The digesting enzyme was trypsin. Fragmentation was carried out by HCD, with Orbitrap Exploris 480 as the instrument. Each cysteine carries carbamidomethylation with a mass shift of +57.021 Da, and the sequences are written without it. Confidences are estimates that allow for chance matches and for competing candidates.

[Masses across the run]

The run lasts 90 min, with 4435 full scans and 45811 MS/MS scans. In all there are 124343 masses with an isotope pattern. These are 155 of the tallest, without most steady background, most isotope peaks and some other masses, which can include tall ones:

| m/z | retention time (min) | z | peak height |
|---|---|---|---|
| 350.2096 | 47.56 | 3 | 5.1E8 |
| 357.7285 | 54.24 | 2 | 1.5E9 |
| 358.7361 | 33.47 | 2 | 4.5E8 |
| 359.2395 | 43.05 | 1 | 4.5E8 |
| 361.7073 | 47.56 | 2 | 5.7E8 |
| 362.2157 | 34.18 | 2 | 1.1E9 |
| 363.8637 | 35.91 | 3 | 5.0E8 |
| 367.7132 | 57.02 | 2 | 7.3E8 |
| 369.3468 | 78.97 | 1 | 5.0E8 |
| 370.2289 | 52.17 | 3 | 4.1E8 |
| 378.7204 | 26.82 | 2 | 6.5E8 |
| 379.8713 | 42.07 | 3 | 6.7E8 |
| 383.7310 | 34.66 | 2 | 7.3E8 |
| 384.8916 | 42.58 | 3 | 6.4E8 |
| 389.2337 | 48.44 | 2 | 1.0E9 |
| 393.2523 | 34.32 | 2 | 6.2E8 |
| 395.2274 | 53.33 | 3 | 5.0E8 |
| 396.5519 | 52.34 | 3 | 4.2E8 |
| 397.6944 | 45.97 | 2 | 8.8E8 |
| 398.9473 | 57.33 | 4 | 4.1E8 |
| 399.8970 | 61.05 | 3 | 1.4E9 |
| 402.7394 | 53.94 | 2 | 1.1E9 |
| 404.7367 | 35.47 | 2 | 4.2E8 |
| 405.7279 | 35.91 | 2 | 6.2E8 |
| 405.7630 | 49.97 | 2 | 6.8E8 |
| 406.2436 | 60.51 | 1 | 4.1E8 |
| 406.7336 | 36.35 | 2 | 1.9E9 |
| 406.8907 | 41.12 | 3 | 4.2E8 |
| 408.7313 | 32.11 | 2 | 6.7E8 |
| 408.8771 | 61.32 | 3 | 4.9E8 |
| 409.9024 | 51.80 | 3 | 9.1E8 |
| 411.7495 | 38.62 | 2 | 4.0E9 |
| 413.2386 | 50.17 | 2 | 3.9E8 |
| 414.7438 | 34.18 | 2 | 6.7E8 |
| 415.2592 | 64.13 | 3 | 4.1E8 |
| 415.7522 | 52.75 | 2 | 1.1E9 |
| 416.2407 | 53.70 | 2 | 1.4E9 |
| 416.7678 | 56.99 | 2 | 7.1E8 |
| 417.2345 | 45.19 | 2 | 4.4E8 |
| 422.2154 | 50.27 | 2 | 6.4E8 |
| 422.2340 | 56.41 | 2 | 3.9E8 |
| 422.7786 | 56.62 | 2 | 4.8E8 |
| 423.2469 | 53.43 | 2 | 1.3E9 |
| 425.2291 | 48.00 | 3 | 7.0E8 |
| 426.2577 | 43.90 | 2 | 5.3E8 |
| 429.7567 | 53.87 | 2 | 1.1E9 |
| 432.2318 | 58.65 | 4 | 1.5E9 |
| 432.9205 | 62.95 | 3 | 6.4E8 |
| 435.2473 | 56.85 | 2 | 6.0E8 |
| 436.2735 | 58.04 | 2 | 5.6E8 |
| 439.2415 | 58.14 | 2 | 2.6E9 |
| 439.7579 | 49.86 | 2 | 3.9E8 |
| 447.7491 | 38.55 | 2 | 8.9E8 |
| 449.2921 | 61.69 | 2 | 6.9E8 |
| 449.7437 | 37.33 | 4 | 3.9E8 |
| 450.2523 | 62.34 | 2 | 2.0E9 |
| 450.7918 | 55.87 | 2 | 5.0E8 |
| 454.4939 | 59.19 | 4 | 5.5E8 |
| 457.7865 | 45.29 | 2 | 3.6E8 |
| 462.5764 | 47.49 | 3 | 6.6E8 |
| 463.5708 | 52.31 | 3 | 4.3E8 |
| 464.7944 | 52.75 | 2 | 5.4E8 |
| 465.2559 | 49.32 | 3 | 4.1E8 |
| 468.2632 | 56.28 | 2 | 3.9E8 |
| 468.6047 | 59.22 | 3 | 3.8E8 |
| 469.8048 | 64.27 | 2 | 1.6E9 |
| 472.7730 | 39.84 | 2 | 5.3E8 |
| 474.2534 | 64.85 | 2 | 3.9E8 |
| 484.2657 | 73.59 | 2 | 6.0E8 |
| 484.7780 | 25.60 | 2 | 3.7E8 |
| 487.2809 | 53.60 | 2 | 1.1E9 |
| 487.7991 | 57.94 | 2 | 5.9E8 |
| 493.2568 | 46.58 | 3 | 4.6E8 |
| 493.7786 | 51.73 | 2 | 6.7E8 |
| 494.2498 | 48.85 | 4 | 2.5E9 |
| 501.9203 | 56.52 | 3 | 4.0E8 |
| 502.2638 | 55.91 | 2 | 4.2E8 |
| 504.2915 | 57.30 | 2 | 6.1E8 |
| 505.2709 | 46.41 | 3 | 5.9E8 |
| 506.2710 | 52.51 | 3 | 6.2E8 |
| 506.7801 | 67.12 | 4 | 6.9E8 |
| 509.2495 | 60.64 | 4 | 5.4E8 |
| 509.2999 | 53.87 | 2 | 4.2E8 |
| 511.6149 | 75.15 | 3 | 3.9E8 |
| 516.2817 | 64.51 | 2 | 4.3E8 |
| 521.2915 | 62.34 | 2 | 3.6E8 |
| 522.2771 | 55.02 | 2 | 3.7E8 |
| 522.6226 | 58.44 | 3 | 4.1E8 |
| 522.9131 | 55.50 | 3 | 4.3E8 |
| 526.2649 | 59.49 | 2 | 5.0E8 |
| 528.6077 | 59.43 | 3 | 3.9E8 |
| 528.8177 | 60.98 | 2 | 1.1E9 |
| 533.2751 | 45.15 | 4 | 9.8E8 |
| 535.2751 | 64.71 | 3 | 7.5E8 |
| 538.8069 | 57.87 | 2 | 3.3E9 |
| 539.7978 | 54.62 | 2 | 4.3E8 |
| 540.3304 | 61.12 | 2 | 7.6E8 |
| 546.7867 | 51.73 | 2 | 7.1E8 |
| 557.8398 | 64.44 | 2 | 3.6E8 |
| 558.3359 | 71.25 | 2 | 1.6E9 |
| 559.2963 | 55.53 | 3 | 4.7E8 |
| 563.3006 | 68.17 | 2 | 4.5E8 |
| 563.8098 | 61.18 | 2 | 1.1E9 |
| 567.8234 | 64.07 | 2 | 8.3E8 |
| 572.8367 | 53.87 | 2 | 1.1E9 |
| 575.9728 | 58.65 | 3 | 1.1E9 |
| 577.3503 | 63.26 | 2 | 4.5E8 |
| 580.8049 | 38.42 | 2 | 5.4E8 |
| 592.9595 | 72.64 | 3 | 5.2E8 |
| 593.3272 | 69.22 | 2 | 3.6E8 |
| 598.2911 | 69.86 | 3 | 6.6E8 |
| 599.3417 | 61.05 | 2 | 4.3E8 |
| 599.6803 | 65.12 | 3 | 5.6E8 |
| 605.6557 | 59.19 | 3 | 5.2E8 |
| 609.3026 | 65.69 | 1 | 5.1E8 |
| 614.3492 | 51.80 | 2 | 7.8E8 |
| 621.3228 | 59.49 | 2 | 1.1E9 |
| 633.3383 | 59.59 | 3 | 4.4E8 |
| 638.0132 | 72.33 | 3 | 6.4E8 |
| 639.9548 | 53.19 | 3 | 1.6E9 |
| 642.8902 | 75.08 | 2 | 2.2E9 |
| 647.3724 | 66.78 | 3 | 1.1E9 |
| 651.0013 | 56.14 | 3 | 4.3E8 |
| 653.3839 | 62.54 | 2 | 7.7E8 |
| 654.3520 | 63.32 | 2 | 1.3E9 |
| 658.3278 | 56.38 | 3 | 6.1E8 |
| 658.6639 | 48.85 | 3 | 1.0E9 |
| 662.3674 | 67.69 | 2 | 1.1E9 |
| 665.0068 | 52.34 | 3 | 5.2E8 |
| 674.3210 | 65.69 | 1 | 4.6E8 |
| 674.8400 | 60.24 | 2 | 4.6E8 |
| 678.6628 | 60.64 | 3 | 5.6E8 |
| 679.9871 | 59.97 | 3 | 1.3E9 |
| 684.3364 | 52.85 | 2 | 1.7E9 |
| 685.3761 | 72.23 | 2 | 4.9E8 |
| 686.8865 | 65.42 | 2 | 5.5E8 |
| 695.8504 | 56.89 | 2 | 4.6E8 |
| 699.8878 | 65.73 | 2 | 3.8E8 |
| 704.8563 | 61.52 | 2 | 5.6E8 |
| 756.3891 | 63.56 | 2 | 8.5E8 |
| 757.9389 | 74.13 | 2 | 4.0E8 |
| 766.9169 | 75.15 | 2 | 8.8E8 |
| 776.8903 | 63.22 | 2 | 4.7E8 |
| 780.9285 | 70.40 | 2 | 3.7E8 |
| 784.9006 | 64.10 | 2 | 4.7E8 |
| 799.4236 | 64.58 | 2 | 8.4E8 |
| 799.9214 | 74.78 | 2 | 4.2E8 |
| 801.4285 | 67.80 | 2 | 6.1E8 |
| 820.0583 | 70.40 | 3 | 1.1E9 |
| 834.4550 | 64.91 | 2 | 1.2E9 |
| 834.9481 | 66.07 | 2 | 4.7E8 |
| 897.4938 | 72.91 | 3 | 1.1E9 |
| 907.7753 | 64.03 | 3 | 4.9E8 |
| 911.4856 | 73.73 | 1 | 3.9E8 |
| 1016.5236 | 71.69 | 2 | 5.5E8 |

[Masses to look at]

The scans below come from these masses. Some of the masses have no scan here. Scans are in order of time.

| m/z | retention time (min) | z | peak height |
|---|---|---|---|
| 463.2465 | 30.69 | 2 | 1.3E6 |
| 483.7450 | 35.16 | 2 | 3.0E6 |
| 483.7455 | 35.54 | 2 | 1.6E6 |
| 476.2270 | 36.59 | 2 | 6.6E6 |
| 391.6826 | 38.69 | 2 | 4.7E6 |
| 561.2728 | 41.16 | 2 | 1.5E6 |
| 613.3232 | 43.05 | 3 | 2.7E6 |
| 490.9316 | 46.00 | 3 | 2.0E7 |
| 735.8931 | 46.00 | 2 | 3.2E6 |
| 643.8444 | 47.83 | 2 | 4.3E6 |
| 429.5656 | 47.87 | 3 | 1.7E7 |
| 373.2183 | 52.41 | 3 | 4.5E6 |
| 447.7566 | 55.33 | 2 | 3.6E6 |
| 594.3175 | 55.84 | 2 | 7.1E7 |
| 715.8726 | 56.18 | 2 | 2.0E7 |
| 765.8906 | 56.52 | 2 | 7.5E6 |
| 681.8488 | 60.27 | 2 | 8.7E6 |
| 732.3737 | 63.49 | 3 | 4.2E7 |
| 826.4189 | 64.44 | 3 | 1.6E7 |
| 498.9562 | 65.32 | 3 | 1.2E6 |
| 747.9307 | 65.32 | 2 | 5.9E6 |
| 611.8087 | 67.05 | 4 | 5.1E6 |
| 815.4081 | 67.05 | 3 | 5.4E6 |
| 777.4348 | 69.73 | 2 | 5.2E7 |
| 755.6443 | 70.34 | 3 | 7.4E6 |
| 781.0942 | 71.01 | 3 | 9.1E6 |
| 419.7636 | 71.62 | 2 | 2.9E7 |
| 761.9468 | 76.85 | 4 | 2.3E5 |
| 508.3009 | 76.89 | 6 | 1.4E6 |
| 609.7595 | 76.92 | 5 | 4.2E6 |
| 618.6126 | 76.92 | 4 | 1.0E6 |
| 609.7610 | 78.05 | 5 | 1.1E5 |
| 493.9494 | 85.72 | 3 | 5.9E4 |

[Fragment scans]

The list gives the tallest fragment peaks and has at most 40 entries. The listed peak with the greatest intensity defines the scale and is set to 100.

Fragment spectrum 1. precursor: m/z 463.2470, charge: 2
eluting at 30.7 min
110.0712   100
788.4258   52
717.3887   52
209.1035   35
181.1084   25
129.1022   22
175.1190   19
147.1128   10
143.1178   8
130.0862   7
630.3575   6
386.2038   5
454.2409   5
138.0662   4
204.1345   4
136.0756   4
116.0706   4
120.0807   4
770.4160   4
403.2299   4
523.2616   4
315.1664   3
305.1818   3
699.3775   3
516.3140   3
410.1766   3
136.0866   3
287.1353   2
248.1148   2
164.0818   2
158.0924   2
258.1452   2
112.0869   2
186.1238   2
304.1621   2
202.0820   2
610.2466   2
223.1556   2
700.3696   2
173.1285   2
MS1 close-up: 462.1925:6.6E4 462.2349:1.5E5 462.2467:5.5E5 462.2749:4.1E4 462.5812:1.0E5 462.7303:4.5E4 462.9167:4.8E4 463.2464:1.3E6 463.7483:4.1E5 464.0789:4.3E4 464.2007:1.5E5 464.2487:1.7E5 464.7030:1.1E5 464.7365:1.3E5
Shortlist: {"HASNIVER": "very strong"}
Annotated peaks:
y1 175.1190
y2 304.1621
y3 403.2299
y4 516.3140
y5 630.3575
y6 717.3887
y7 788.4258
b2 209.1035
b4 410.1766
b5 523.2616
y1-NH3 158.0924
y2-NH3 287.1353
y3-NH3 386.2038
y6-H2O 699.3775
y7-H2O 770.4160
a2 181.1084
precursor-H2O++ 454.2409
internal-SN 202.0820
internal-SNI 315.1664
immonium H 110.0712
immonium R-NH3 112.0869

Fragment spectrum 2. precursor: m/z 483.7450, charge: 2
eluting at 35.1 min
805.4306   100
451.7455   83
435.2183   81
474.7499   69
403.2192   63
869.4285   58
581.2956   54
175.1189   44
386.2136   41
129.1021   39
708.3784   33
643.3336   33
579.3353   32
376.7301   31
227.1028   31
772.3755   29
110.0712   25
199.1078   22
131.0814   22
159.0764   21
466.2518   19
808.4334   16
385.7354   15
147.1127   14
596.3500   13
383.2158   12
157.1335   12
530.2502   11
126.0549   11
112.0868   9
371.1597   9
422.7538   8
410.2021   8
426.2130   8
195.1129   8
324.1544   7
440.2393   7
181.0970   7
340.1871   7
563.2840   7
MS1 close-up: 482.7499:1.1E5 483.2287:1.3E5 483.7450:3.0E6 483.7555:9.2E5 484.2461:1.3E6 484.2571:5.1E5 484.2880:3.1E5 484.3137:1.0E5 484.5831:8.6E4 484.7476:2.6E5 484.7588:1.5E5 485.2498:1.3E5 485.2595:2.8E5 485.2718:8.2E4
Shortlist: {"PPELM[Oxidation]AHR": "very strong"}
Annotated peaks:
y1 175.1189
y3 383.2158
y4 530.2502
y5 643.3336
y6 772.3755
y7 869.4285
y7++ 435.2183
b2 195.1129
b3 324.1544
y4-CH4SO 466.2518
y5-CH4SO 579.3353
y6-CH4SO 708.3784
y7-CH4SO 805.4306
y7-CH4SO++ 403.2192
y7-H2O++ 426.2130
precursor-CH4SO++ 451.7455
internal-PEL 340.1871
immonium H 110.0712
immonium R-NH3 112.0868

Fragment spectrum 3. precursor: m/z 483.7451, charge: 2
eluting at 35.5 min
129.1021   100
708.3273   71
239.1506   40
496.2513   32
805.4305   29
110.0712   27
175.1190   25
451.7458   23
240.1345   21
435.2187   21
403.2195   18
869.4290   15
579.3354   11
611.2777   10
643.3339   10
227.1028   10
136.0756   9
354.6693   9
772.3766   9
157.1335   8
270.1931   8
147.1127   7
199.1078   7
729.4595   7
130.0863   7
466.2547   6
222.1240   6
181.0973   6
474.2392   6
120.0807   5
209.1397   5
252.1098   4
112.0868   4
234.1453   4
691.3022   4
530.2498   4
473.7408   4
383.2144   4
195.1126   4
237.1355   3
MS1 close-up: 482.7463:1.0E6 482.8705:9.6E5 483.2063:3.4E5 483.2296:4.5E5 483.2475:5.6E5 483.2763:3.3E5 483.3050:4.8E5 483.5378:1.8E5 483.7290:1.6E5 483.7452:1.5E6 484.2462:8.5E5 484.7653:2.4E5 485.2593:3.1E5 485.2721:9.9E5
Same precursor as scan 2 and at about the same time. The peaks in common include that scan's b2, y1, y3, y4, y5, y6, y7 and y7++.
Shortlist: {"PPELM[Oxidation]AHR": "very strong"}
Annotated peaks:
y1 175.1190
y3 383.2144
y4 530.2498
y5 643.3339
y6 772.3766
y7 869.4290
y7++ 435.2187
b2 195.1126
y4-CH4SO 466.2547
y5-CH4SO 579.3354
y7-CH4SO 805.4305
y7-CH4SO++ 403.2195
precursor-CH4SO++ 451.7458
immonium H 110.0712
immonium R-NH3 112.0868

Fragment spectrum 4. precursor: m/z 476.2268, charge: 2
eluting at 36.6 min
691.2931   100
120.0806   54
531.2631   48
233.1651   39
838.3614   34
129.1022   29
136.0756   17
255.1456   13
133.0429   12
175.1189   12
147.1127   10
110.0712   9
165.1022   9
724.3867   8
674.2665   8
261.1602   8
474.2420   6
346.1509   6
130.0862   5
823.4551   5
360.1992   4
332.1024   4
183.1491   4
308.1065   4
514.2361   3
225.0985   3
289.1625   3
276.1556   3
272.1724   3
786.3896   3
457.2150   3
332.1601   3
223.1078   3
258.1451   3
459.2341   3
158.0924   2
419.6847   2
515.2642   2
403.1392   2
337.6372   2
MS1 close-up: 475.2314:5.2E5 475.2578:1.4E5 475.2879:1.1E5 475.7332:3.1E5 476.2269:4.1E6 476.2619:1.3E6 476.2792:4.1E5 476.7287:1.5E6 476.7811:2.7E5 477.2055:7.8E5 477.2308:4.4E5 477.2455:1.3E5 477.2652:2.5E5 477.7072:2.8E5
Shortlist: {"IFCGNANR": "very strong"}
Annotated peaks:
y1 175.1189
y2 289.1625
y3 360.1992
y4 474.2420
y5 531.2631
y6 691.2931
y6++ 346.1509
y7 838.3614
y7++ 419.6847
b2 261.1602
y1-NH3 158.0924
y4-NH3 457.2150
y5-NH3 514.2361
y6-NH3 674.2665
y6-NH3++ 337.6372
a2 233.1651
internal-FC 308.1065
internal-CGN 332.1024
internal-CGNA 403.1392
immonium F 120.0806
immonium C(cam) 133.0429

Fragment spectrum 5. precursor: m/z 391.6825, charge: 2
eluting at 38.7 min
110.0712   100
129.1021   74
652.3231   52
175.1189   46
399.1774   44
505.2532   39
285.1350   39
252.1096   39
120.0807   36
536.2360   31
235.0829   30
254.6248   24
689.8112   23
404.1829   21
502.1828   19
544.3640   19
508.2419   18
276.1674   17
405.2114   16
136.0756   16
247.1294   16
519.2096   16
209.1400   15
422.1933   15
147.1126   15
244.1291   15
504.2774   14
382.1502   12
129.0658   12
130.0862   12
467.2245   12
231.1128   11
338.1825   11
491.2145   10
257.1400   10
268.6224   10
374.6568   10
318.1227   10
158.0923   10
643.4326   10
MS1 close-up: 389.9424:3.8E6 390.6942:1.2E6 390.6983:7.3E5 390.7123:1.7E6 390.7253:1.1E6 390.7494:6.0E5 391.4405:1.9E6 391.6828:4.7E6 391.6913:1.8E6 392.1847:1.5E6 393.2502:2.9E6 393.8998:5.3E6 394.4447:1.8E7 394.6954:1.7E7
Shortlist: no reliable match

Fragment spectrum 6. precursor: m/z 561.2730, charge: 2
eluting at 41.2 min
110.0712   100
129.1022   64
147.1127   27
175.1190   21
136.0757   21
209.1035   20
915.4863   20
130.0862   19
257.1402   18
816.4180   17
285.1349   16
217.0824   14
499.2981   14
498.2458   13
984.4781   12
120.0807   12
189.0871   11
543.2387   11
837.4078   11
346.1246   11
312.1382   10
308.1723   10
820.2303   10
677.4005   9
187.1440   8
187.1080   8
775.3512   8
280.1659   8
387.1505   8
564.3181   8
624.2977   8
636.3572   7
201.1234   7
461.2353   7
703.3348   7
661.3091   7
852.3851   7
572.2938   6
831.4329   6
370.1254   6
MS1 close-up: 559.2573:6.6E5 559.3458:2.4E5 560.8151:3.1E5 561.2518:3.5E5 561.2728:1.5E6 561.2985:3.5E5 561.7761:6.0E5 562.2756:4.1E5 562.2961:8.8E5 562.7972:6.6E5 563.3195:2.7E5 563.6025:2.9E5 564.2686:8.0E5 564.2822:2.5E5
Shortlist: {"HFNVYNAEK": "very strong"}
Annotated peaks:
y1 147.1127
y4 461.2353
y5 624.2977
y7 837.4078
y8 984.4781
b2 285.1349
b4 498.2458
b5 661.3091
b6 775.3512
y1-H2O 129.1022
y1-NH3 130.0862
a2 257.1402
immonium H 110.0712
immonium F 120.0807
immonium Y 136.0757

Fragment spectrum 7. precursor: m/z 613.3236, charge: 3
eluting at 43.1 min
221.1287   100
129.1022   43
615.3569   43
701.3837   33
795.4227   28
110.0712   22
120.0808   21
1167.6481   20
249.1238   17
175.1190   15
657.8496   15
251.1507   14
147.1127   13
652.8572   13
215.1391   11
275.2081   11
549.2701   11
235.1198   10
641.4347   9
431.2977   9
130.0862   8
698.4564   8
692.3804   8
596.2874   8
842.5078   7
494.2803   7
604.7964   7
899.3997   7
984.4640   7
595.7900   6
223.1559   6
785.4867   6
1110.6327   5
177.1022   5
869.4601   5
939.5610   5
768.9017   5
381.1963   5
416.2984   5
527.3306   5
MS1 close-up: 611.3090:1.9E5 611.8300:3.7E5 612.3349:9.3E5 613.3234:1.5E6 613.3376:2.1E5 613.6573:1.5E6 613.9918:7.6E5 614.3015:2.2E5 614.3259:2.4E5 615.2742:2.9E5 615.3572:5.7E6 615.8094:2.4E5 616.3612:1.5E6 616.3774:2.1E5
Shortlist: no confident match

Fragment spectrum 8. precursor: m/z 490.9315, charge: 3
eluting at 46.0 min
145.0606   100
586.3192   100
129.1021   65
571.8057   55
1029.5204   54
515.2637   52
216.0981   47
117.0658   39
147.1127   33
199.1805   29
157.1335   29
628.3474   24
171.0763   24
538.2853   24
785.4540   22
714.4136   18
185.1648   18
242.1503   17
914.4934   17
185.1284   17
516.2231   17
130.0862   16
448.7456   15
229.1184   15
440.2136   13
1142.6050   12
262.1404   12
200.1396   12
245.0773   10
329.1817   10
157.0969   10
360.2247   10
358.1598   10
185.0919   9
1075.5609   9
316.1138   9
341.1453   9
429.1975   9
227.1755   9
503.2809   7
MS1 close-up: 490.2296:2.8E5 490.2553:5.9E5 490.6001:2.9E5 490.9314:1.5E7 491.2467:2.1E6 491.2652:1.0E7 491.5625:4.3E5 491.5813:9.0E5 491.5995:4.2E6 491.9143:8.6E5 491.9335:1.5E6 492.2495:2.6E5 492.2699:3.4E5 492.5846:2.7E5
Shortlist: {"SGALIDEAKPENVK": "very strong"}
Annotated peaks:
y1 147.1127
y3 360.2247
y5 586.3192
y6 714.4136
y7 785.4540
y8 914.4934
y9 1029.5204
y9++ 515.2637
y10 1142.6050
y10++ 571.8057
y11++ 628.3474
b2 145.0606
b3 216.0981
b4 329.1817
y1-H2O 129.1021
y1-NH3 130.0862
y8-H2O++ 448.7456
a2 117.0658
internal-AL-CO 157.1335
internal-AL 185.1284
internal-LI-CO 199.1805
internal-AK 200.1396
internal-LI 227.1755
internal-ID 229.1184
internal-GAL 242.1503
internal-DE 245.0773
internal-DEA 316.1138
internal-PEN 341.1453
internal-IDE 358.1598
internal-IDEA 429.1975
internal-PENV 440.2136

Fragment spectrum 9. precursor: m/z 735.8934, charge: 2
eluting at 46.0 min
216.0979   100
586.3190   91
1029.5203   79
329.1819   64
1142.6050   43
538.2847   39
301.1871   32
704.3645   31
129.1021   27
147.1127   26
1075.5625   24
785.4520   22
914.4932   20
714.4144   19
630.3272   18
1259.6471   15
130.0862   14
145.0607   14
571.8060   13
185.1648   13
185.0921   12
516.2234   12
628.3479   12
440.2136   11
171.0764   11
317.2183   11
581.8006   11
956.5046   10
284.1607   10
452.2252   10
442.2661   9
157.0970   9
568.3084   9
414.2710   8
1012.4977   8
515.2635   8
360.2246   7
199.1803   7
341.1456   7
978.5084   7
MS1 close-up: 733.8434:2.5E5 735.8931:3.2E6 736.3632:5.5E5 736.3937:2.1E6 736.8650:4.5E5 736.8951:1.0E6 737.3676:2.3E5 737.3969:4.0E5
The same neutral mass as scan 8, at another charge and at about the same time. Recurring here: scan 8's y6, y7, y8, y9, y9++, y10, y10++ and y11++.
Shortlist: {"SGALIDEAKPENVK": "very strong"}
Annotated peaks:
y1 147.1127
y3 360.2246
y5 586.3190
y6 714.4144
y7 785.4520
y8 914.4932
y9 1029.5203
y9++ 515.2635
y10 1142.6050
y10++ 571.8060
y11++ 628.3479
b2 145.0607
b3 216.0979
b4 329.1819
b5 442.2661
y1-H2O 129.1021
y1-NH3 130.0862
y5-H2O 568.3084
y9-NH3 1012.4977
a4 301.1871
a5 414.2710
internal-PEN 341.1456
internal-PENV 440.2136

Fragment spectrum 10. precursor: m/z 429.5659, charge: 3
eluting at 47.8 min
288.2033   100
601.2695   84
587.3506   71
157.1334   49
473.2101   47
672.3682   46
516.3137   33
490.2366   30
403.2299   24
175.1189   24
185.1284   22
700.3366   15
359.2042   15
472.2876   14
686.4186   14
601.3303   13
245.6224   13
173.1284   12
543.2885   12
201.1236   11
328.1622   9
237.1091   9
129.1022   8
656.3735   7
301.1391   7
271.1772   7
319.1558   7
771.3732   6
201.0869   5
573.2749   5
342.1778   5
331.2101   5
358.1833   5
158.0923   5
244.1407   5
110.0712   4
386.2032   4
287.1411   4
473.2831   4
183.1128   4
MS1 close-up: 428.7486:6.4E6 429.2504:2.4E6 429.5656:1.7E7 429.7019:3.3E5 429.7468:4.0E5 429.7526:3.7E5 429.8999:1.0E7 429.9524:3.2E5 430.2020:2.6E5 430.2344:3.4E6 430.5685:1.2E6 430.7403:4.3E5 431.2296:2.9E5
Shortlist: {"SRNDQVALDLR": "very strong"}
Annotated peaks:
y1 175.1189
y2 288.2033
y3 403.2299
y4 516.3137
y5 587.3506
y6 686.4186
b2 244.1407
b3 358.1833
b4 473.2101
b4++ 237.1091
b5 601.2695
b5++ 301.1391
b6 700.3366
b7 771.3732
y1-NH3 158.0923
y2-NH3 271.1772
y3-NH3 386.2032
a5 573.2749
internal-AL-CO 157.1334
internal-AL 185.1284

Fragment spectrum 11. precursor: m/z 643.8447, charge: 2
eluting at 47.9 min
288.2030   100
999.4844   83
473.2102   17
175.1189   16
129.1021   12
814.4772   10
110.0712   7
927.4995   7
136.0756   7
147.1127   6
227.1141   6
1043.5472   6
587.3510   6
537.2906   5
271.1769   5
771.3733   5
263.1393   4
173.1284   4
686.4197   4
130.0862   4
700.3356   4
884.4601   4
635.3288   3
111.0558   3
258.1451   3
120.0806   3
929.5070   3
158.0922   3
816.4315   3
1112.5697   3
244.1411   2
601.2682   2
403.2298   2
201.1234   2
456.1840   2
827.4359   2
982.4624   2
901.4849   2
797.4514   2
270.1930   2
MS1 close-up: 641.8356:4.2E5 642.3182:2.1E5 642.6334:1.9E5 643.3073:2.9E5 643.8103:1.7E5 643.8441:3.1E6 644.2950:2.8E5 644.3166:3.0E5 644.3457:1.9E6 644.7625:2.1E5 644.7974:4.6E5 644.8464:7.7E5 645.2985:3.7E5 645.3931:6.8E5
The same neutral mass as scan 10, at another charge and at about the same time. Shared peaks include that scan's b5, b6, b7, y1, y2, y3, y5 and y6.
Shortlist: {"SRNDQVALDLR": "very strong"}
Annotated peaks:
y1 175.1189
y2 288.2030
y3 403.2298
y5 587.3510
y6 686.4197
y7 814.4772
y8 929.5070
y9 1043.5472
b2 244.1411
b4 473.2102
b5 601.2682
b6 700.3356
b7 771.3733
b8 884.4601
b9 999.4844
b10 1112.5697
y1-NH3 158.0922
y2-H2O 270.1930
y2-NH3 271.1769
y7-NH3 797.4514
b2-NH3 227.1141
b4-NH3 456.1840
b9-NH3 982.4624
precursor-NH3++ 635.3288

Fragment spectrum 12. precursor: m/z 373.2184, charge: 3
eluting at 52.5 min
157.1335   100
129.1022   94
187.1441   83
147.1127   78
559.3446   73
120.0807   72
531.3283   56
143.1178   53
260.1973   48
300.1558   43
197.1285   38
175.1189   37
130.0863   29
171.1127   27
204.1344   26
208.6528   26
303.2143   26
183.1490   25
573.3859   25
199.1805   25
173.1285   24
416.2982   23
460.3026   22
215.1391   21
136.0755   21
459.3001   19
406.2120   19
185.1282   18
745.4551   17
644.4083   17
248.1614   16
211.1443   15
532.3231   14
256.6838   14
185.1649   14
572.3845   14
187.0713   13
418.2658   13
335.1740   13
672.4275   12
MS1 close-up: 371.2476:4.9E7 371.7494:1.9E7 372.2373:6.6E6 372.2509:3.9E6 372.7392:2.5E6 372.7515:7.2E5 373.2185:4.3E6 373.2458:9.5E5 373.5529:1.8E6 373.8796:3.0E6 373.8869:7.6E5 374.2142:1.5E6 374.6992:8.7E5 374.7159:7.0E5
Shortlist: {"QLMTIDIKR": "very strong"}
Annotated peaks:
y1 175.1189
y2 303.2143
y3 416.2982
y3++ 208.6528
y4 531.3283
y5 644.4083
y6 745.4551

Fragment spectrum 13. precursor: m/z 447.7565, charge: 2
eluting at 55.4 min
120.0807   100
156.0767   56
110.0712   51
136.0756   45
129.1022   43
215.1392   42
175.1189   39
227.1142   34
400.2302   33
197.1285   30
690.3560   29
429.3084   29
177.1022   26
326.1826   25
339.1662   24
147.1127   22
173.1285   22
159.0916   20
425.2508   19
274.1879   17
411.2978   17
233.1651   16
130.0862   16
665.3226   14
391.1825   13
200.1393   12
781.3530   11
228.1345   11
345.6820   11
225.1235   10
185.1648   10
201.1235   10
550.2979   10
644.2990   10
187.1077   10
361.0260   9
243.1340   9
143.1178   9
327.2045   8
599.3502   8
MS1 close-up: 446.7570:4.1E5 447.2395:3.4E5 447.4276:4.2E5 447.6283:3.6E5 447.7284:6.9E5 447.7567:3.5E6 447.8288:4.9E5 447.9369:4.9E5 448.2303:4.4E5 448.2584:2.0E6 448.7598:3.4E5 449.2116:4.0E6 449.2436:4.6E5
Shortlist: {"ELNLVVAH": "very strong"}
Annotated peaks:
y1 156.0767
y2 227.1142
y3 326.1826
y4 425.2508
b2 243.1340
b2-H2O 225.1235
b3-H2O 339.1662
a2 215.1392
internal-NLV 327.2045
immonium H 110.0712

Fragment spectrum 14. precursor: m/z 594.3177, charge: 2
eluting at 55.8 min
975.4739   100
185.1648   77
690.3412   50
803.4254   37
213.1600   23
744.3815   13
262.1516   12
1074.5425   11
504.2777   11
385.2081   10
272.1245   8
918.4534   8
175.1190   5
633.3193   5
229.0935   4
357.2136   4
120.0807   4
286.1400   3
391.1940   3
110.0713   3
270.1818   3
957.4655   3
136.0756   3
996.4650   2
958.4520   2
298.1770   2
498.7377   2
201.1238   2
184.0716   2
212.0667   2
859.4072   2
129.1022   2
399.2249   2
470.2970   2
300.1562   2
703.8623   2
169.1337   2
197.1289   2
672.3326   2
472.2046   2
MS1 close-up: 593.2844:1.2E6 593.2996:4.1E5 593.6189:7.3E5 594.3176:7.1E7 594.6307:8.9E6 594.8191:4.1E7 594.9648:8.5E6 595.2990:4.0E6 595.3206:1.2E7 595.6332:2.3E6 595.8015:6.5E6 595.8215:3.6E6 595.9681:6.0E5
Shortlist: {"LVGDIGELESR": "very strong"}
Annotated peaks:
y1 175.1190
y2 262.1516
y3 391.1940
y4 504.2777
y5 633.3193
y6 690.3412
y7 803.4254
y8 918.4534
y9 975.4739
y10 1074.5425
b2 213.1600
b3 270.1818
b4 385.2081
y6-H2O 672.3326
y9-H2O 957.4655
y9-NH3 958.4520
a2 185.1648
a4 357.2136
internal-VGD 272.1245
internal-GDI 286.1400
internal-IGE 300.1562

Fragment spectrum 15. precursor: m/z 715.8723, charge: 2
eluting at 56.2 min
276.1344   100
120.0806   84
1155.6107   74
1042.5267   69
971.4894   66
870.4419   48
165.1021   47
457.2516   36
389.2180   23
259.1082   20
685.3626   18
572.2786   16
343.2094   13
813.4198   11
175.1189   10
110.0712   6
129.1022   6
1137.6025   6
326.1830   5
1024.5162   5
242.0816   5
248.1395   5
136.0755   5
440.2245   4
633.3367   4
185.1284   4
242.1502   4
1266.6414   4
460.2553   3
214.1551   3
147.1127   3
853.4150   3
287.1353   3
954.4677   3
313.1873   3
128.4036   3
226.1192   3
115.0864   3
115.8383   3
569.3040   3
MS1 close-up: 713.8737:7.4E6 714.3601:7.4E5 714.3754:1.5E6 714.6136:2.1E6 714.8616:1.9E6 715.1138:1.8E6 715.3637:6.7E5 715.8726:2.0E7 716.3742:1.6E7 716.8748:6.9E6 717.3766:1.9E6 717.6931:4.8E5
Shortlist: {"FQLATGQLDNPAR": "very strong"}
Annotated peaks:
y1 175.1189
y3 343.2094
y4 457.2516
y5 572.2786
y6 685.3626
y7 813.4198
y8 870.4419
y9 971.4894
y10 1042.5267
y11 1155.6107
b2 276.1344
b3 389.2180
b4 460.2553
y3-NH3 326.1830
y4-NH3 440.2245
y8-NH3 853.4150
y9-NH3 954.4677
y10-H2O 1024.5162
y11-H2O 1137.6025
y11-H2O++ 569.3040
y12-NH3 1266.6414
y12-H2O++ 633.3367
b2-NH3 259.1082
a2 248.1395
internal-LA 185.1284
internal-QL-CO 214.1551
internal-QL 242.1502
internal-TGQ 287.1353
internal-QLA 313.1873
immonium F 120.0806

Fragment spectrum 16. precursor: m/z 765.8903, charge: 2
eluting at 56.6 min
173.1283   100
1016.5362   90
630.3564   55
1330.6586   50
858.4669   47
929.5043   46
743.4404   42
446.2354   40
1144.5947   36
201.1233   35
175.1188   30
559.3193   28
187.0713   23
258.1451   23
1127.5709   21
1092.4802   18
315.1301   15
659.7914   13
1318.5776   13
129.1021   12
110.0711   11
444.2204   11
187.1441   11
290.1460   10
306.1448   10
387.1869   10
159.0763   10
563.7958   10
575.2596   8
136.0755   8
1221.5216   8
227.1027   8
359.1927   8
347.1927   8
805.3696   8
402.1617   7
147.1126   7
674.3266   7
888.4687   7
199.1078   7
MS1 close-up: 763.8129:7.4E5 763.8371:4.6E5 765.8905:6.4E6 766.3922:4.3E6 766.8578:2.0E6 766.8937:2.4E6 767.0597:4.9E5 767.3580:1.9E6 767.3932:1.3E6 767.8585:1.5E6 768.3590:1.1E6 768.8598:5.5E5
Shortlist: {"SIGEQSADIALGVDR": "very strong"}
Annotated peaks:
y1 175.1188
y2 290.1460
y4 446.2354
y5 559.3193
y6 630.3564
y7 743.4404
y8 858.4669
y9 929.5043
y10 1016.5362
y11 1144.5947
y13 1330.6586
b2 201.1233
b3 258.1451
b4 387.1869
y11-NH3 1127.5709
y11-H2O++ 563.7958
a2 173.1283
a4 359.1927
internal-SA 159.0763
internal-GE 187.0713
internal-GEQ 315.1301
internal-GEQS 402.1617

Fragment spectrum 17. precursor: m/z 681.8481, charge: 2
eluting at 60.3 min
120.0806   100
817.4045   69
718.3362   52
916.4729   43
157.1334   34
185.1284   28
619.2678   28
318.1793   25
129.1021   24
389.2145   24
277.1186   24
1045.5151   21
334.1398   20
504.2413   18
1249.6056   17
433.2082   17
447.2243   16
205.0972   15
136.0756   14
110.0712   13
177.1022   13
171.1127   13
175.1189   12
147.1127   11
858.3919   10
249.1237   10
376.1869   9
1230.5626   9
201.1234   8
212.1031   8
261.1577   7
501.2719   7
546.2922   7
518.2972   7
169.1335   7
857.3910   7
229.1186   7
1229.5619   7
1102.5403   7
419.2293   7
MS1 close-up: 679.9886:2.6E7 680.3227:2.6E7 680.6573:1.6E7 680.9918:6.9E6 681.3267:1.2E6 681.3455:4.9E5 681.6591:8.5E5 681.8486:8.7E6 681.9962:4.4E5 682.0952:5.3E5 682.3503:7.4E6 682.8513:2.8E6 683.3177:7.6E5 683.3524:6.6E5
Shortlist: {"IGFEVVVDDAGNK": "very strong"}
Annotated peaks:
y1 147.1127
y2 261.1577
y4 389.2145
y5 504.2413
y6 619.2678
y7 718.3362
y8 817.4045
y9 916.4729
y12 1249.6056
b2 171.1127
b3 318.1793
b4 447.2243
b5 546.2922
b10 1045.5151
b11 1102.5403
y1-H2O 129.1021
a4 419.2293
a5 518.2972
internal-GF-CO 177.1022
internal-EV-CO 201.1234
internal-GF 205.0972
internal-EV 229.1186
internal-FE-CO 249.1237
internal-FE 277.1186
internal-GFE 334.1398
internal-FEV 376.1869
internal-GFEV 433.2082
immonium F 120.0806

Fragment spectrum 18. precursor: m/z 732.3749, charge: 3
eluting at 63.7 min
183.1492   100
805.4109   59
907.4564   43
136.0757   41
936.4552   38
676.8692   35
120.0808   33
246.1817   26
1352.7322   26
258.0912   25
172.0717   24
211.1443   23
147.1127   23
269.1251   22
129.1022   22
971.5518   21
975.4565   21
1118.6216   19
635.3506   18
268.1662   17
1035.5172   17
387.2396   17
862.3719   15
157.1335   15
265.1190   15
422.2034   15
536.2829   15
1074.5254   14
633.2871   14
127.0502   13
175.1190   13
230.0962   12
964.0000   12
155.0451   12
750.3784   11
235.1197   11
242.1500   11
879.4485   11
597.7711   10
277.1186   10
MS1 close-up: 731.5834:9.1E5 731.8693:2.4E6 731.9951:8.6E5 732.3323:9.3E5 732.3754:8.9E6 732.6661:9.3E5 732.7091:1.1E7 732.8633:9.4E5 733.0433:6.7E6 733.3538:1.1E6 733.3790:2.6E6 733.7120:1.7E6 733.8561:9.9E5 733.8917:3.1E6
Shortlist: {"GNPIGFPCPHFAQINEAVVK": "strong"}
Annotated peaks:
y1 147.1127
y2 246.1817
y9 971.5518
y10 1118.6216
y12 1352.7322
y12++ 676.8692
y14++ 805.4109
y16++ 907.4564
y17++ 964.0000
b2 172.0717
b3 269.1251
y1-H2O 129.1022
b2-NH3 155.0451
b5-NH3 422.2034
internal-PI-CO 183.1492
internal-PI 211.1443
internal-PC-CO 230.0962
internal-PH 235.1197
internal-PC 258.0912
internal-PIG 268.1662
immonium F 120.0808
Probable second peptide in the scan: ALGADVWDVPTYR (2+), giving y1 175.1190, b3 242.1500, y4 536.2829, y5 635.3506, y6 750.3784, y7 936.4552

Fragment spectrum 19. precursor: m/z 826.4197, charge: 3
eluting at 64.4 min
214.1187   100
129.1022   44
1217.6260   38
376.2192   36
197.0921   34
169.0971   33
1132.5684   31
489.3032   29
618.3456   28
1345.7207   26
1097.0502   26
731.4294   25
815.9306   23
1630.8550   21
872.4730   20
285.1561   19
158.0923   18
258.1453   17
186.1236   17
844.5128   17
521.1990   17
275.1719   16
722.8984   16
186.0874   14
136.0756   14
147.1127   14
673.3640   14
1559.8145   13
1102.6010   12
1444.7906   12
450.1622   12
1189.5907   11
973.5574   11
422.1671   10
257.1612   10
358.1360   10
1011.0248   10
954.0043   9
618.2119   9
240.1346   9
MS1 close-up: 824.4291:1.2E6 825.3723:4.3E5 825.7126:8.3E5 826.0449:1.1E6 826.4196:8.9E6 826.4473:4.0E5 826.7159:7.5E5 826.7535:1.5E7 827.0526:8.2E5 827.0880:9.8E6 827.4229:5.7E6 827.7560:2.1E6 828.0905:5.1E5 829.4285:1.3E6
Shortlist: {"VNAGDNYIADVKDEELLELTQK": "very strong"}
Annotated peaks:
y1 147.1127
y2 275.1719
y3 376.2192
y4 489.3032
y5 618.3456
y6 731.4294
y7 844.5128
y8 973.5574
y9 1102.6010
y10 1217.6260
y11 1345.7207
y11++ 673.3640
y12 1444.7906
y12++ 722.8984
y13 1559.8145
y14 1630.8550
y14++ 815.9306
y15++ 872.4730
y16++ 954.0043
y17++ 1011.0248
y19++ 1097.0502
y20++ 1132.5684
y21++ 1189.5907
b2 214.1187
b3 285.1561
y1-H2O 129.1022
y2-NH3 258.1453
b2-NH3 197.0921
a2 186.1236
a3 257.1612
internal-NA-CO 158.0923
internal-NA 186.0874
internal-NAGD 358.1360
internal-GDNY 450.1622
immonium Y 136.0756

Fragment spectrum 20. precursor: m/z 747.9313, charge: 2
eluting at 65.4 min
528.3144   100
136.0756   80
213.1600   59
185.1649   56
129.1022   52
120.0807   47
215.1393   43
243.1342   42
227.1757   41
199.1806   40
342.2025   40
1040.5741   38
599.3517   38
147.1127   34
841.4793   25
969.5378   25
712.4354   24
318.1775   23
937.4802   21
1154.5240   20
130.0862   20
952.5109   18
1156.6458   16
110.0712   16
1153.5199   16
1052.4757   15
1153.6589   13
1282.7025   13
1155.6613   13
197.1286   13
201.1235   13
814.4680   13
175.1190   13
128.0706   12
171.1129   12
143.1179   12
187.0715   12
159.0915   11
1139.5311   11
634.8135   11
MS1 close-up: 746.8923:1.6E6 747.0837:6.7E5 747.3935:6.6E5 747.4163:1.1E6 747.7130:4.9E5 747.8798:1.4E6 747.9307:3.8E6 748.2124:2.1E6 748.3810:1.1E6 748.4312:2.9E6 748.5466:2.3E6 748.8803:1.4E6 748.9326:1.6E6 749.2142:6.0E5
Shortlist: {"VLELAQELAPIGNK": "very strong"}
Annotated peaks:
y1 147.1127
y3 318.1775
y5 528.3144
y6 599.3517
y7 712.4354
y8 841.4793
y9 969.5378
y10 1040.5741
y11 1153.6589
y12 1282.7025
b2 213.1600
b3 342.2025
y1-H2O 129.1022
y1-NH3 130.0862
y9-NH3 952.5109
a2 185.1649
internal-IG-CO 143.1179
internal-IG 171.1129
internal-LE-CO 215.1393
internal-LE 243.1342

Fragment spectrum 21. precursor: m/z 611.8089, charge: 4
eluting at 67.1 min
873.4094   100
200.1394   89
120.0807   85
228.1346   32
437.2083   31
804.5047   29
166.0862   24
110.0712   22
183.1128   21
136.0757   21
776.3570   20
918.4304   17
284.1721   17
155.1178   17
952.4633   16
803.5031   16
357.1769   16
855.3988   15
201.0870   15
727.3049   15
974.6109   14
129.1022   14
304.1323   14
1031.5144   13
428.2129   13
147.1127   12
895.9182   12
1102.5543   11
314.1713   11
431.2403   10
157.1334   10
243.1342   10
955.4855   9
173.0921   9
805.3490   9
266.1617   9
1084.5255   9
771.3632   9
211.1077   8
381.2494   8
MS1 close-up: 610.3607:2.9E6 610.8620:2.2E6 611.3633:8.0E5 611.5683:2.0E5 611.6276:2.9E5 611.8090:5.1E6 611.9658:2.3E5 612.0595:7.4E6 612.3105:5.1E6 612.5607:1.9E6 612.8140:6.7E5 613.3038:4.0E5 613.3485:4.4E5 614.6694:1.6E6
Shortlist: {"NLEALLEEDRQFIPSEEFHK": "very strong"}
Annotated peaks:
y1 147.1127
y2 284.1721
y3 431.2403
y6 776.3570
y7 873.4094
y7++ 437.2083
y14++ 895.9182
y15++ 952.4633
b2 228.1346
b3 357.1769
b4 428.2129
y1-H2O 129.1022
y2-H2O 266.1617
y7-H2O 855.3988
b2-NH3 211.1077
a2 200.1394
internal-EA-CO 173.0921
internal-EA 201.0870
internal-LE 243.1342
internal-LEA 314.1713
internal-PSEEFH 727.3049
immonium H 110.0712
immonium F 120.0807

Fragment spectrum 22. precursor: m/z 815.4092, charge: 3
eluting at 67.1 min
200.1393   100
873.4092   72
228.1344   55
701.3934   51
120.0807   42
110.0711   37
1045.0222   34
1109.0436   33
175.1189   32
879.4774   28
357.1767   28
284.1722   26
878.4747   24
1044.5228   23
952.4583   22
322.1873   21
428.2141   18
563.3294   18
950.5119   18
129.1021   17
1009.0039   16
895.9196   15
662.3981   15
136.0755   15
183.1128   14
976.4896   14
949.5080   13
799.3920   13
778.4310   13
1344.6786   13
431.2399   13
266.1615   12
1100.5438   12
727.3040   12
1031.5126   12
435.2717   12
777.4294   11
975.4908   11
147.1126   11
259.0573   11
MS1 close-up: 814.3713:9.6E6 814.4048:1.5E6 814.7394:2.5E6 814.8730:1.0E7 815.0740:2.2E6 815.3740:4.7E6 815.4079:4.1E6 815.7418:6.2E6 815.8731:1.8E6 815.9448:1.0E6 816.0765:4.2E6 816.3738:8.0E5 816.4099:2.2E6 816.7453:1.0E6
The same neutral mass as scan 21, at another charge and at about the same time. The peaks in common include that scan's b3, b4, y1, y2, y3, y7, y14++ and y15++.
Shortlist: {"NLEALLEEDRQFIPSEEFHK": "strong"}
Annotated peaks:
y1 147.1126
y2 284.1722
y3 431.2399
y7 873.4092
y14++ 895.9196
y15++ 952.4583
y16++ 1009.0039
y17++ 1044.5228
y18++ 1109.0436
b2 228.1344
b3 357.1767
b4 428.2141
y1-H2O 129.1021
y2-H2O 266.1615
a2 200.1393
internal-PSEEFH 727.3040
immonium H 110.0711
immonium F 120.0807
y17++ isotope 1045.0222

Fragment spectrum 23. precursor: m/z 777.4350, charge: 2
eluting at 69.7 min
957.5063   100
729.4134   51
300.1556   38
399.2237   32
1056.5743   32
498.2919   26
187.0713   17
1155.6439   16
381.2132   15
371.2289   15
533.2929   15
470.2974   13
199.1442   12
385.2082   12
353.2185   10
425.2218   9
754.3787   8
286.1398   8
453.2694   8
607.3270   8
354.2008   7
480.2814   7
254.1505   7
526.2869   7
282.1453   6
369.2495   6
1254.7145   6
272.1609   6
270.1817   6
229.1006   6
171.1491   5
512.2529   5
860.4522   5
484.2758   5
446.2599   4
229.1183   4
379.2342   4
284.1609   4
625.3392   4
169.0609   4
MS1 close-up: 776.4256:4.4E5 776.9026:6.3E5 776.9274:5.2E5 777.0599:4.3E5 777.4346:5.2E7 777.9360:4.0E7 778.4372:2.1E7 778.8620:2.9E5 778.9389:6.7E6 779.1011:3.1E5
Shortlist: {"EGIVVVPMPVSIEGK": "very strong"}
Annotated peaks:
y4 446.2599
y5 533.2929
y7 729.4134
y8 860.4522
y9 957.5063
y10 1056.5743
y11 1155.6439
y12 1254.7145
b2 187.0713
b3 300.1556
b4 399.2237
b5 498.2919
b2-H2O 169.0609
b3-H2O 282.1453
b4-H2O 381.2132
b5-H2O 480.2814
a3 272.1609
a4 371.2289
a5 470.2974
internal-VV-CO 171.1491
internal-VV 199.1442
internal-PM 229.1006
internal-GIV 270.1817
internal-PVS 284.1609
internal-GIVV 369.2495
internal-VPMP 425.2218
internal-PMPVS 512.2529
internal-PVSIE 526.2869
internal-PMPVSI 625.3392

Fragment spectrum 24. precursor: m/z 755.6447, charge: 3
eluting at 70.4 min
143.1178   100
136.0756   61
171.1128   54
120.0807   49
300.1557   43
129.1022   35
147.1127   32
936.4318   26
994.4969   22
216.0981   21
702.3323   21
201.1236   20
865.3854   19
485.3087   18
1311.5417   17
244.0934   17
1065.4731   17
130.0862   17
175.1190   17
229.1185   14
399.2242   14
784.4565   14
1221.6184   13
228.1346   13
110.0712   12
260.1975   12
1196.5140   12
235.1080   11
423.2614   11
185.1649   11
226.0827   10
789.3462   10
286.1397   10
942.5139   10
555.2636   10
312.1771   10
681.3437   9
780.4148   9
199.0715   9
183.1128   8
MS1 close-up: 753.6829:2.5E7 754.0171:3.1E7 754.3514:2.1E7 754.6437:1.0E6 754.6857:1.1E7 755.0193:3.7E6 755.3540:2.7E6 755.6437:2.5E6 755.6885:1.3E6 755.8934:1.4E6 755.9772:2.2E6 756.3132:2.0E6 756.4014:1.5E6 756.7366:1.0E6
Shortlist: {"NEDGLDFYDMEAYFNEHR": "very strong"}
Annotated peaks:
y1 175.1190
y2 312.1771
y4 555.2636
y5 702.3323
y7 936.4318
y8 1065.4731
y9 1196.5140
y10 1311.5417
b2 244.0934
b2-H2O 226.0827
a2 216.0981
internal-DGL 286.1397
immonium H 110.0712
immonium F 120.0807
immonium Y 136.0756

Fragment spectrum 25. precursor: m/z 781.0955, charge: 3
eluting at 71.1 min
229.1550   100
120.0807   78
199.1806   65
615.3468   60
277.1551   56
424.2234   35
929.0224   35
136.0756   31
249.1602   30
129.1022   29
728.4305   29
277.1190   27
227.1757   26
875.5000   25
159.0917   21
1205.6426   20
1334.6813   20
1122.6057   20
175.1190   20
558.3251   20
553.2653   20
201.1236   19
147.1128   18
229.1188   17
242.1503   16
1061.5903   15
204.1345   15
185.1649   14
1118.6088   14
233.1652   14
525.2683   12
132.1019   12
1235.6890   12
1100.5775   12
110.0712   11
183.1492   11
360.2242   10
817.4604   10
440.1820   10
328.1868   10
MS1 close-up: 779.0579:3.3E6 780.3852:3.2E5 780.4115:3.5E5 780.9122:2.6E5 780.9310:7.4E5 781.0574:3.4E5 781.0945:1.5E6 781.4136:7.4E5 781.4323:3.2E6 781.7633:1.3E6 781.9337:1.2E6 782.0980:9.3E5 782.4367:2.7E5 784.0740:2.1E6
Shortlist: {"AGLQDPNRPLGSFLFLGPTGVGK": "strong"}
Annotated peaks:
y1 147.1128
y2 204.1345
y4 360.2242
y6 558.3251
y7 615.3468
y8 728.4305
y9 875.5000
y18++ 929.0224
b3 242.1503
y1-H2O 129.1022
immonium F 120.0807
Probable second peptide in the scan: LIESGPFEIVDITK (2+), giving b2 227.1757, y9 1061.5903, y10 1118.6088, y11 1205.6426, y12 1334.6813

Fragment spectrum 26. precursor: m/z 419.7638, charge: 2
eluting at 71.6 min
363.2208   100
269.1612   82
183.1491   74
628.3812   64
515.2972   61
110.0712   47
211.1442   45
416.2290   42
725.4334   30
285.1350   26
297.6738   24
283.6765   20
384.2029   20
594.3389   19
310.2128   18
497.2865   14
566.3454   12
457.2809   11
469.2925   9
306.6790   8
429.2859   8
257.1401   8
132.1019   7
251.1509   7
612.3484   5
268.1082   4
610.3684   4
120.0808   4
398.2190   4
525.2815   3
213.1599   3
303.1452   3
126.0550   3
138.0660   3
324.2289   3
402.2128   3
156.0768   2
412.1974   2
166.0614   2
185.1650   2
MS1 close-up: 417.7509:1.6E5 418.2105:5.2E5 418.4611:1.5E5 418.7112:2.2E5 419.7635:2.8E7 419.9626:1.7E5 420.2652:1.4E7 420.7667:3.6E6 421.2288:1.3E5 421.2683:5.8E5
Shortlist: {"LPLVFHL": "very strong"}
Annotated peaks:
y1 132.1019
y2 269.1612
y3 416.2290
y4 515.2972
y5 628.3812
y6 725.4334
y6++ 363.2208
b2 211.1442
b3 324.2289
y2-H2O 251.1509
y3-H2O 398.2190
y4-H2O 497.2865
a2 183.1491
internal-LV-CO 185.1650
internal-LV 213.1599
internal-FH-CO 257.1401
internal-FH 285.1350
internal-PLV 310.2128
internal-VFH 384.2029
internal-PLVF 457.2809
internal-PLVFH 594.3389
immonium H 110.0712
immonium F 120.0808

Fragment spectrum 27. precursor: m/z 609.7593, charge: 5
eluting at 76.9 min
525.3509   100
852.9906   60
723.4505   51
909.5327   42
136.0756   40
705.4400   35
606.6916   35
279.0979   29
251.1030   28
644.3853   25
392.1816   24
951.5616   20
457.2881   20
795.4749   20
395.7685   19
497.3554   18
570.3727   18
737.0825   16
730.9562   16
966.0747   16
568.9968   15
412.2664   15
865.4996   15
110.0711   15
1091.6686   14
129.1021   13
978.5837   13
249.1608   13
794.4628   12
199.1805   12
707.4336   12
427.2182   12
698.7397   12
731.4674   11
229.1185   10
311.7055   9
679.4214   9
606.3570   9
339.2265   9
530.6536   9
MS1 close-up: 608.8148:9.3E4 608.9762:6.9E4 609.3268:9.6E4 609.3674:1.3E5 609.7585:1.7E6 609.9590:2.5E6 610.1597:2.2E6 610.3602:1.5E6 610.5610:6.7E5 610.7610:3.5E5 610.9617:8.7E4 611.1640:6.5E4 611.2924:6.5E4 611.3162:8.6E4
Shortlist: {"IRAALPTIDYLIDEGAKIILASHLGRPK": "very strong"}
Annotated peaks:
y4 457.2881
y5 570.3727
y6 707.4336
y7 794.4628
y8 865.4996
y9 978.5837
y10 1091.6686
y14++ 730.9562
y15++ 795.4749
y15+++ 530.6536
y16++ 852.9906
y16+++ 568.9968
y17++ 909.5327
y17+++ 606.6916
y18++ 966.0747
y18+++ 644.3853
y19+++ 698.7397
y20+++ 737.0825
b4 412.2664
b5 525.3509
b6++ 311.7055
b7 723.4505
b9 951.5616
y1-H2O 129.1021
b7-H2O 705.4400
a5 497.3554
precursor-NH3^5 606.3570
internal-ID 229.1185
internal-DY-CO 251.1030
internal-DY 279.0979
internal-IDY 392.1816
internal-PTID 427.2182
immonium H 110.0711
immonium Y 136.0756

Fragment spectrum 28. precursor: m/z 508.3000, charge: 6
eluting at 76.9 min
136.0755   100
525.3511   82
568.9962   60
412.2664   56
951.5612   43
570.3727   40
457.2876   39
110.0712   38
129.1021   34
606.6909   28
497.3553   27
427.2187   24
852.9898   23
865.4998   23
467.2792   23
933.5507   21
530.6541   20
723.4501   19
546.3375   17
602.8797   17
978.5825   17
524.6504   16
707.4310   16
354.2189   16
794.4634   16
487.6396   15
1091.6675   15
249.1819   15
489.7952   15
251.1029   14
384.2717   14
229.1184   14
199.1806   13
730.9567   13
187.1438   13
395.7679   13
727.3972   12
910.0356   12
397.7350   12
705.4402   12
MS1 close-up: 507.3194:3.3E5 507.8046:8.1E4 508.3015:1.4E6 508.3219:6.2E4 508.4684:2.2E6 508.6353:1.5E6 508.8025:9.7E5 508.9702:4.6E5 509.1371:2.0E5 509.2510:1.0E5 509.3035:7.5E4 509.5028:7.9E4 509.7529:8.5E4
The same neutral mass as scan 27, in a different charge state and at about the same time. Recurring here: scan 27's y8, y9, y10, y14++, y15+++, y16++, y16+++ and y17+++.
Shortlist: {"IRAALPTIDYLIDEGAKIILASHLGRPK": "very strong"}
Annotated peaks:
y4 457.2876
y5 570.3727
y6 707.4310
y6++ 354.2189
y7 794.4634
y7++ 397.7350
y8 865.4998
y9 978.5825
y9++ 489.7952
y10 1091.6675
y10++ 546.3375
y11++ 602.8797
y14++ 730.9567
y14+++ 487.6396
y15+++ 530.6541
y16++ 852.9898
y16+++ 568.9962
y17+++ 606.6909
b4 412.2664
b5 525.3511
b7 723.4501
b9 951.5612
y1-H2O 129.1021
b7-H2O 705.4402
b9-H2O 933.5507
b9-H2O++ 467.2792
a4 384.2717
a5 497.3553
internal-ID 229.1184
internal-PTID 427.2187
immonium H 110.0712
immonium Y 136.0755

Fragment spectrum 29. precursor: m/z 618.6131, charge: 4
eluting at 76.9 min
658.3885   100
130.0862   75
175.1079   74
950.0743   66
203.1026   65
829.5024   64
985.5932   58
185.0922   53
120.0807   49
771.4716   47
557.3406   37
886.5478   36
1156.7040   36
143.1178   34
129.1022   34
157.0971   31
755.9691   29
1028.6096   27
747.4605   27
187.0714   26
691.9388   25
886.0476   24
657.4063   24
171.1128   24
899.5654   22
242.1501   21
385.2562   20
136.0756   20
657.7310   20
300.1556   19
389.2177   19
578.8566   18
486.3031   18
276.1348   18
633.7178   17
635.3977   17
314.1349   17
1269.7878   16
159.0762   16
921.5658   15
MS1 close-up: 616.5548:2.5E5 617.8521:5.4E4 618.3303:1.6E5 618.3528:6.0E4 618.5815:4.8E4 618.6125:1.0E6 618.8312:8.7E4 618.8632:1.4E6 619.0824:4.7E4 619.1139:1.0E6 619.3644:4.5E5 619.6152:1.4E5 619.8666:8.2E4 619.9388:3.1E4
Shortlist: {"TTEGLAGALFQLIKEKITATPLR": "very strong"}
Annotated peaks:
y3 385.2562
y4 486.3031
y5 557.3406
y6 658.3885
y7 771.4716
y8 899.5654
y9 1028.6096
y10 1156.7040
y10++ 578.8566
y11 1269.7878
y11++ 635.3977
y12++ 691.9388
y13++ 755.9691
y14++ 829.5024
y15++ 886.0476
y16++ 921.5658
y17++ 950.0743
y17+++ 633.7178
y18++ 985.5932
b2 203.1026
y13-NH3++ 747.4605
b2-H2O 185.0922
b3-H2O 314.1349
a2 175.1079
internal-GL-CO 143.1178
internal-EG-CO 159.0762
internal-GL 171.1128
internal-EG 187.0714
internal-QL 242.1501
internal-FQ 276.1348
internal-EGL 300.1556
internal-LFQ 389.2177
immonium F 120.0807
y15++ isotope 886.5478

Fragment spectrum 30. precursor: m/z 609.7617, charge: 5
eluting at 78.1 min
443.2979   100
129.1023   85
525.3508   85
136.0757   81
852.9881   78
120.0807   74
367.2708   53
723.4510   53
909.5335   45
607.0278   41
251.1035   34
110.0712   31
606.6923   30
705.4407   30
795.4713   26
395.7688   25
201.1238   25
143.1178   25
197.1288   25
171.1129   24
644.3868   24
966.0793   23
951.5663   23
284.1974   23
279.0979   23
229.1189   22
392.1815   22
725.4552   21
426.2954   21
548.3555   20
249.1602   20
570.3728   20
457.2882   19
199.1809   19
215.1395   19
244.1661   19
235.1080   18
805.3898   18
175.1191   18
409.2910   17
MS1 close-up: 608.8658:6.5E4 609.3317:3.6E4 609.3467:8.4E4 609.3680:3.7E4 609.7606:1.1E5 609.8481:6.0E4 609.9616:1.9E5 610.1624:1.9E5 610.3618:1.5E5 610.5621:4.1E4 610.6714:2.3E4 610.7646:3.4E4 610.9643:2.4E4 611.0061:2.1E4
Same precursor as scan 27. Shared peaks include that scan's y4, y5, y15++, y16++, y17++, y17+++, y18++ and y18+++.
Shortlist: {"IRAALPTIDYLIDEGAKIILASHLGRPK": "strong"}
Annotated peaks:
y2 244.1661
y4 457.2882
y5 570.3728
y15++ 795.4713
y16++ 852.9881
y17++ 909.5335
y17+++ 606.6923
y18++ 966.0793
y18+++ 644.3868
b5 525.3508
b7 723.4510
b9 951.5663
y1-H2O 129.1023
b7-H2O 705.4407
internal-LG-CO 143.1178
internal-LG 171.1129
internal-TI-H2O 197.1288
internal-ID-CO 201.1238
internal-TI 215.1395
internal-ID 229.1189
internal-DY-CO 251.1035
internal-DY 279.0979
internal-IDY 392.1815
immonium H 110.0712
immonium Y 136.0757
y17+++ isotope 607.0278

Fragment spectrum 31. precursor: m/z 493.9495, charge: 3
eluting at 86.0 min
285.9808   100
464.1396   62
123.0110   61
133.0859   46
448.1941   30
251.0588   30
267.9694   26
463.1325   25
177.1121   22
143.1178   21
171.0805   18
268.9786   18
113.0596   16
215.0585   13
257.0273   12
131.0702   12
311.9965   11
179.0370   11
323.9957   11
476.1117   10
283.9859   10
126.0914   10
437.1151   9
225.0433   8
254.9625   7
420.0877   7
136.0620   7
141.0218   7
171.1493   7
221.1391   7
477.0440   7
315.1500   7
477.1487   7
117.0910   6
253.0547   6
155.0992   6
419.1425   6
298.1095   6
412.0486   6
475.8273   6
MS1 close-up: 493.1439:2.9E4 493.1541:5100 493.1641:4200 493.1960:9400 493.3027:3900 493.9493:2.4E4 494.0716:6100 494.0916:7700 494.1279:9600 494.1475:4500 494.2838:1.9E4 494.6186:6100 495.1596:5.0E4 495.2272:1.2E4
Shortlist: unidentified

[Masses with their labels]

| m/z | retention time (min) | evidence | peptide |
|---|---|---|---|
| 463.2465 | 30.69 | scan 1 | HASNIVER |
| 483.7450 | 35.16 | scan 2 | PPELM[Oxidation]AHR |
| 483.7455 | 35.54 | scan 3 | PPELM[Oxidation]AHR |
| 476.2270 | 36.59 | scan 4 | IFCGNANR |
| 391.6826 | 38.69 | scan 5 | unknown |
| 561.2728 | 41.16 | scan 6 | HFNVYNAEK |
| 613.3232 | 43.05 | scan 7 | unknown |
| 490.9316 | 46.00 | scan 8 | SGALIDEAKPENVK |
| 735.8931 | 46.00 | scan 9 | SGALIDEAKPENVK |
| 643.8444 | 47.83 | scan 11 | SRNDQVALDLR |
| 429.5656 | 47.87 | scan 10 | SRNDQVALDLR |
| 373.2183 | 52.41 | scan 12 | QLMTIDIKR |
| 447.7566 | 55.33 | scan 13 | ELNLVVAH |
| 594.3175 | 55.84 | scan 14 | LVGDIGELESR |
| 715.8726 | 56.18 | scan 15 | FQLATGQLDNPAR |
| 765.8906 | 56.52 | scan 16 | SIGEQSADIALGVDR |
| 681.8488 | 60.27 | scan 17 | IGFEVVVDDAGNK |
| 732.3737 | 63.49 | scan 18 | GNPIGFPCPHFAQINEAVVK |
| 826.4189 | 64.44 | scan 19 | VNAGDNYIADVKDEELLELTQK |
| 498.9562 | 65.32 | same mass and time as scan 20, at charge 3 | VLELAQELAPIGNK |
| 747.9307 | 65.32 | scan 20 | VLELAQELAPIGNK |
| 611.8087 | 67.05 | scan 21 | NLEALLEEDRQFIPSEEFHK |
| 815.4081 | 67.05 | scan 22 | NLEALLEEDRQFIPSEEFHK |
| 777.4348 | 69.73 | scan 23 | EGIVVVPMPVSIEGK |
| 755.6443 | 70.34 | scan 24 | NEDGLDFYDMEAYFNEHR |
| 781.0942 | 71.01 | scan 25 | AGLQDPNRPLGSFLFLGPTGVGK |
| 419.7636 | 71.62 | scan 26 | LPLVFHL |
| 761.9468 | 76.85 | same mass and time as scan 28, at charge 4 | IRAALPTIDYLIDEGAKIILASHLGRPK |
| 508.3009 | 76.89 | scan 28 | IRAALPTIDYLIDEGAKIILASHLGRPK |
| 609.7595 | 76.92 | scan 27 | IRAALPTIDYLIDEGAKIILASHLGRPK |
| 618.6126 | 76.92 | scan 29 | TTEGLAGALFQLIKEKITATPLR |
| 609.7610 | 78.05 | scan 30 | IRAALPTIDYLIDEGAKIILASHLGRPK |
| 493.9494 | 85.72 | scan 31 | unknown |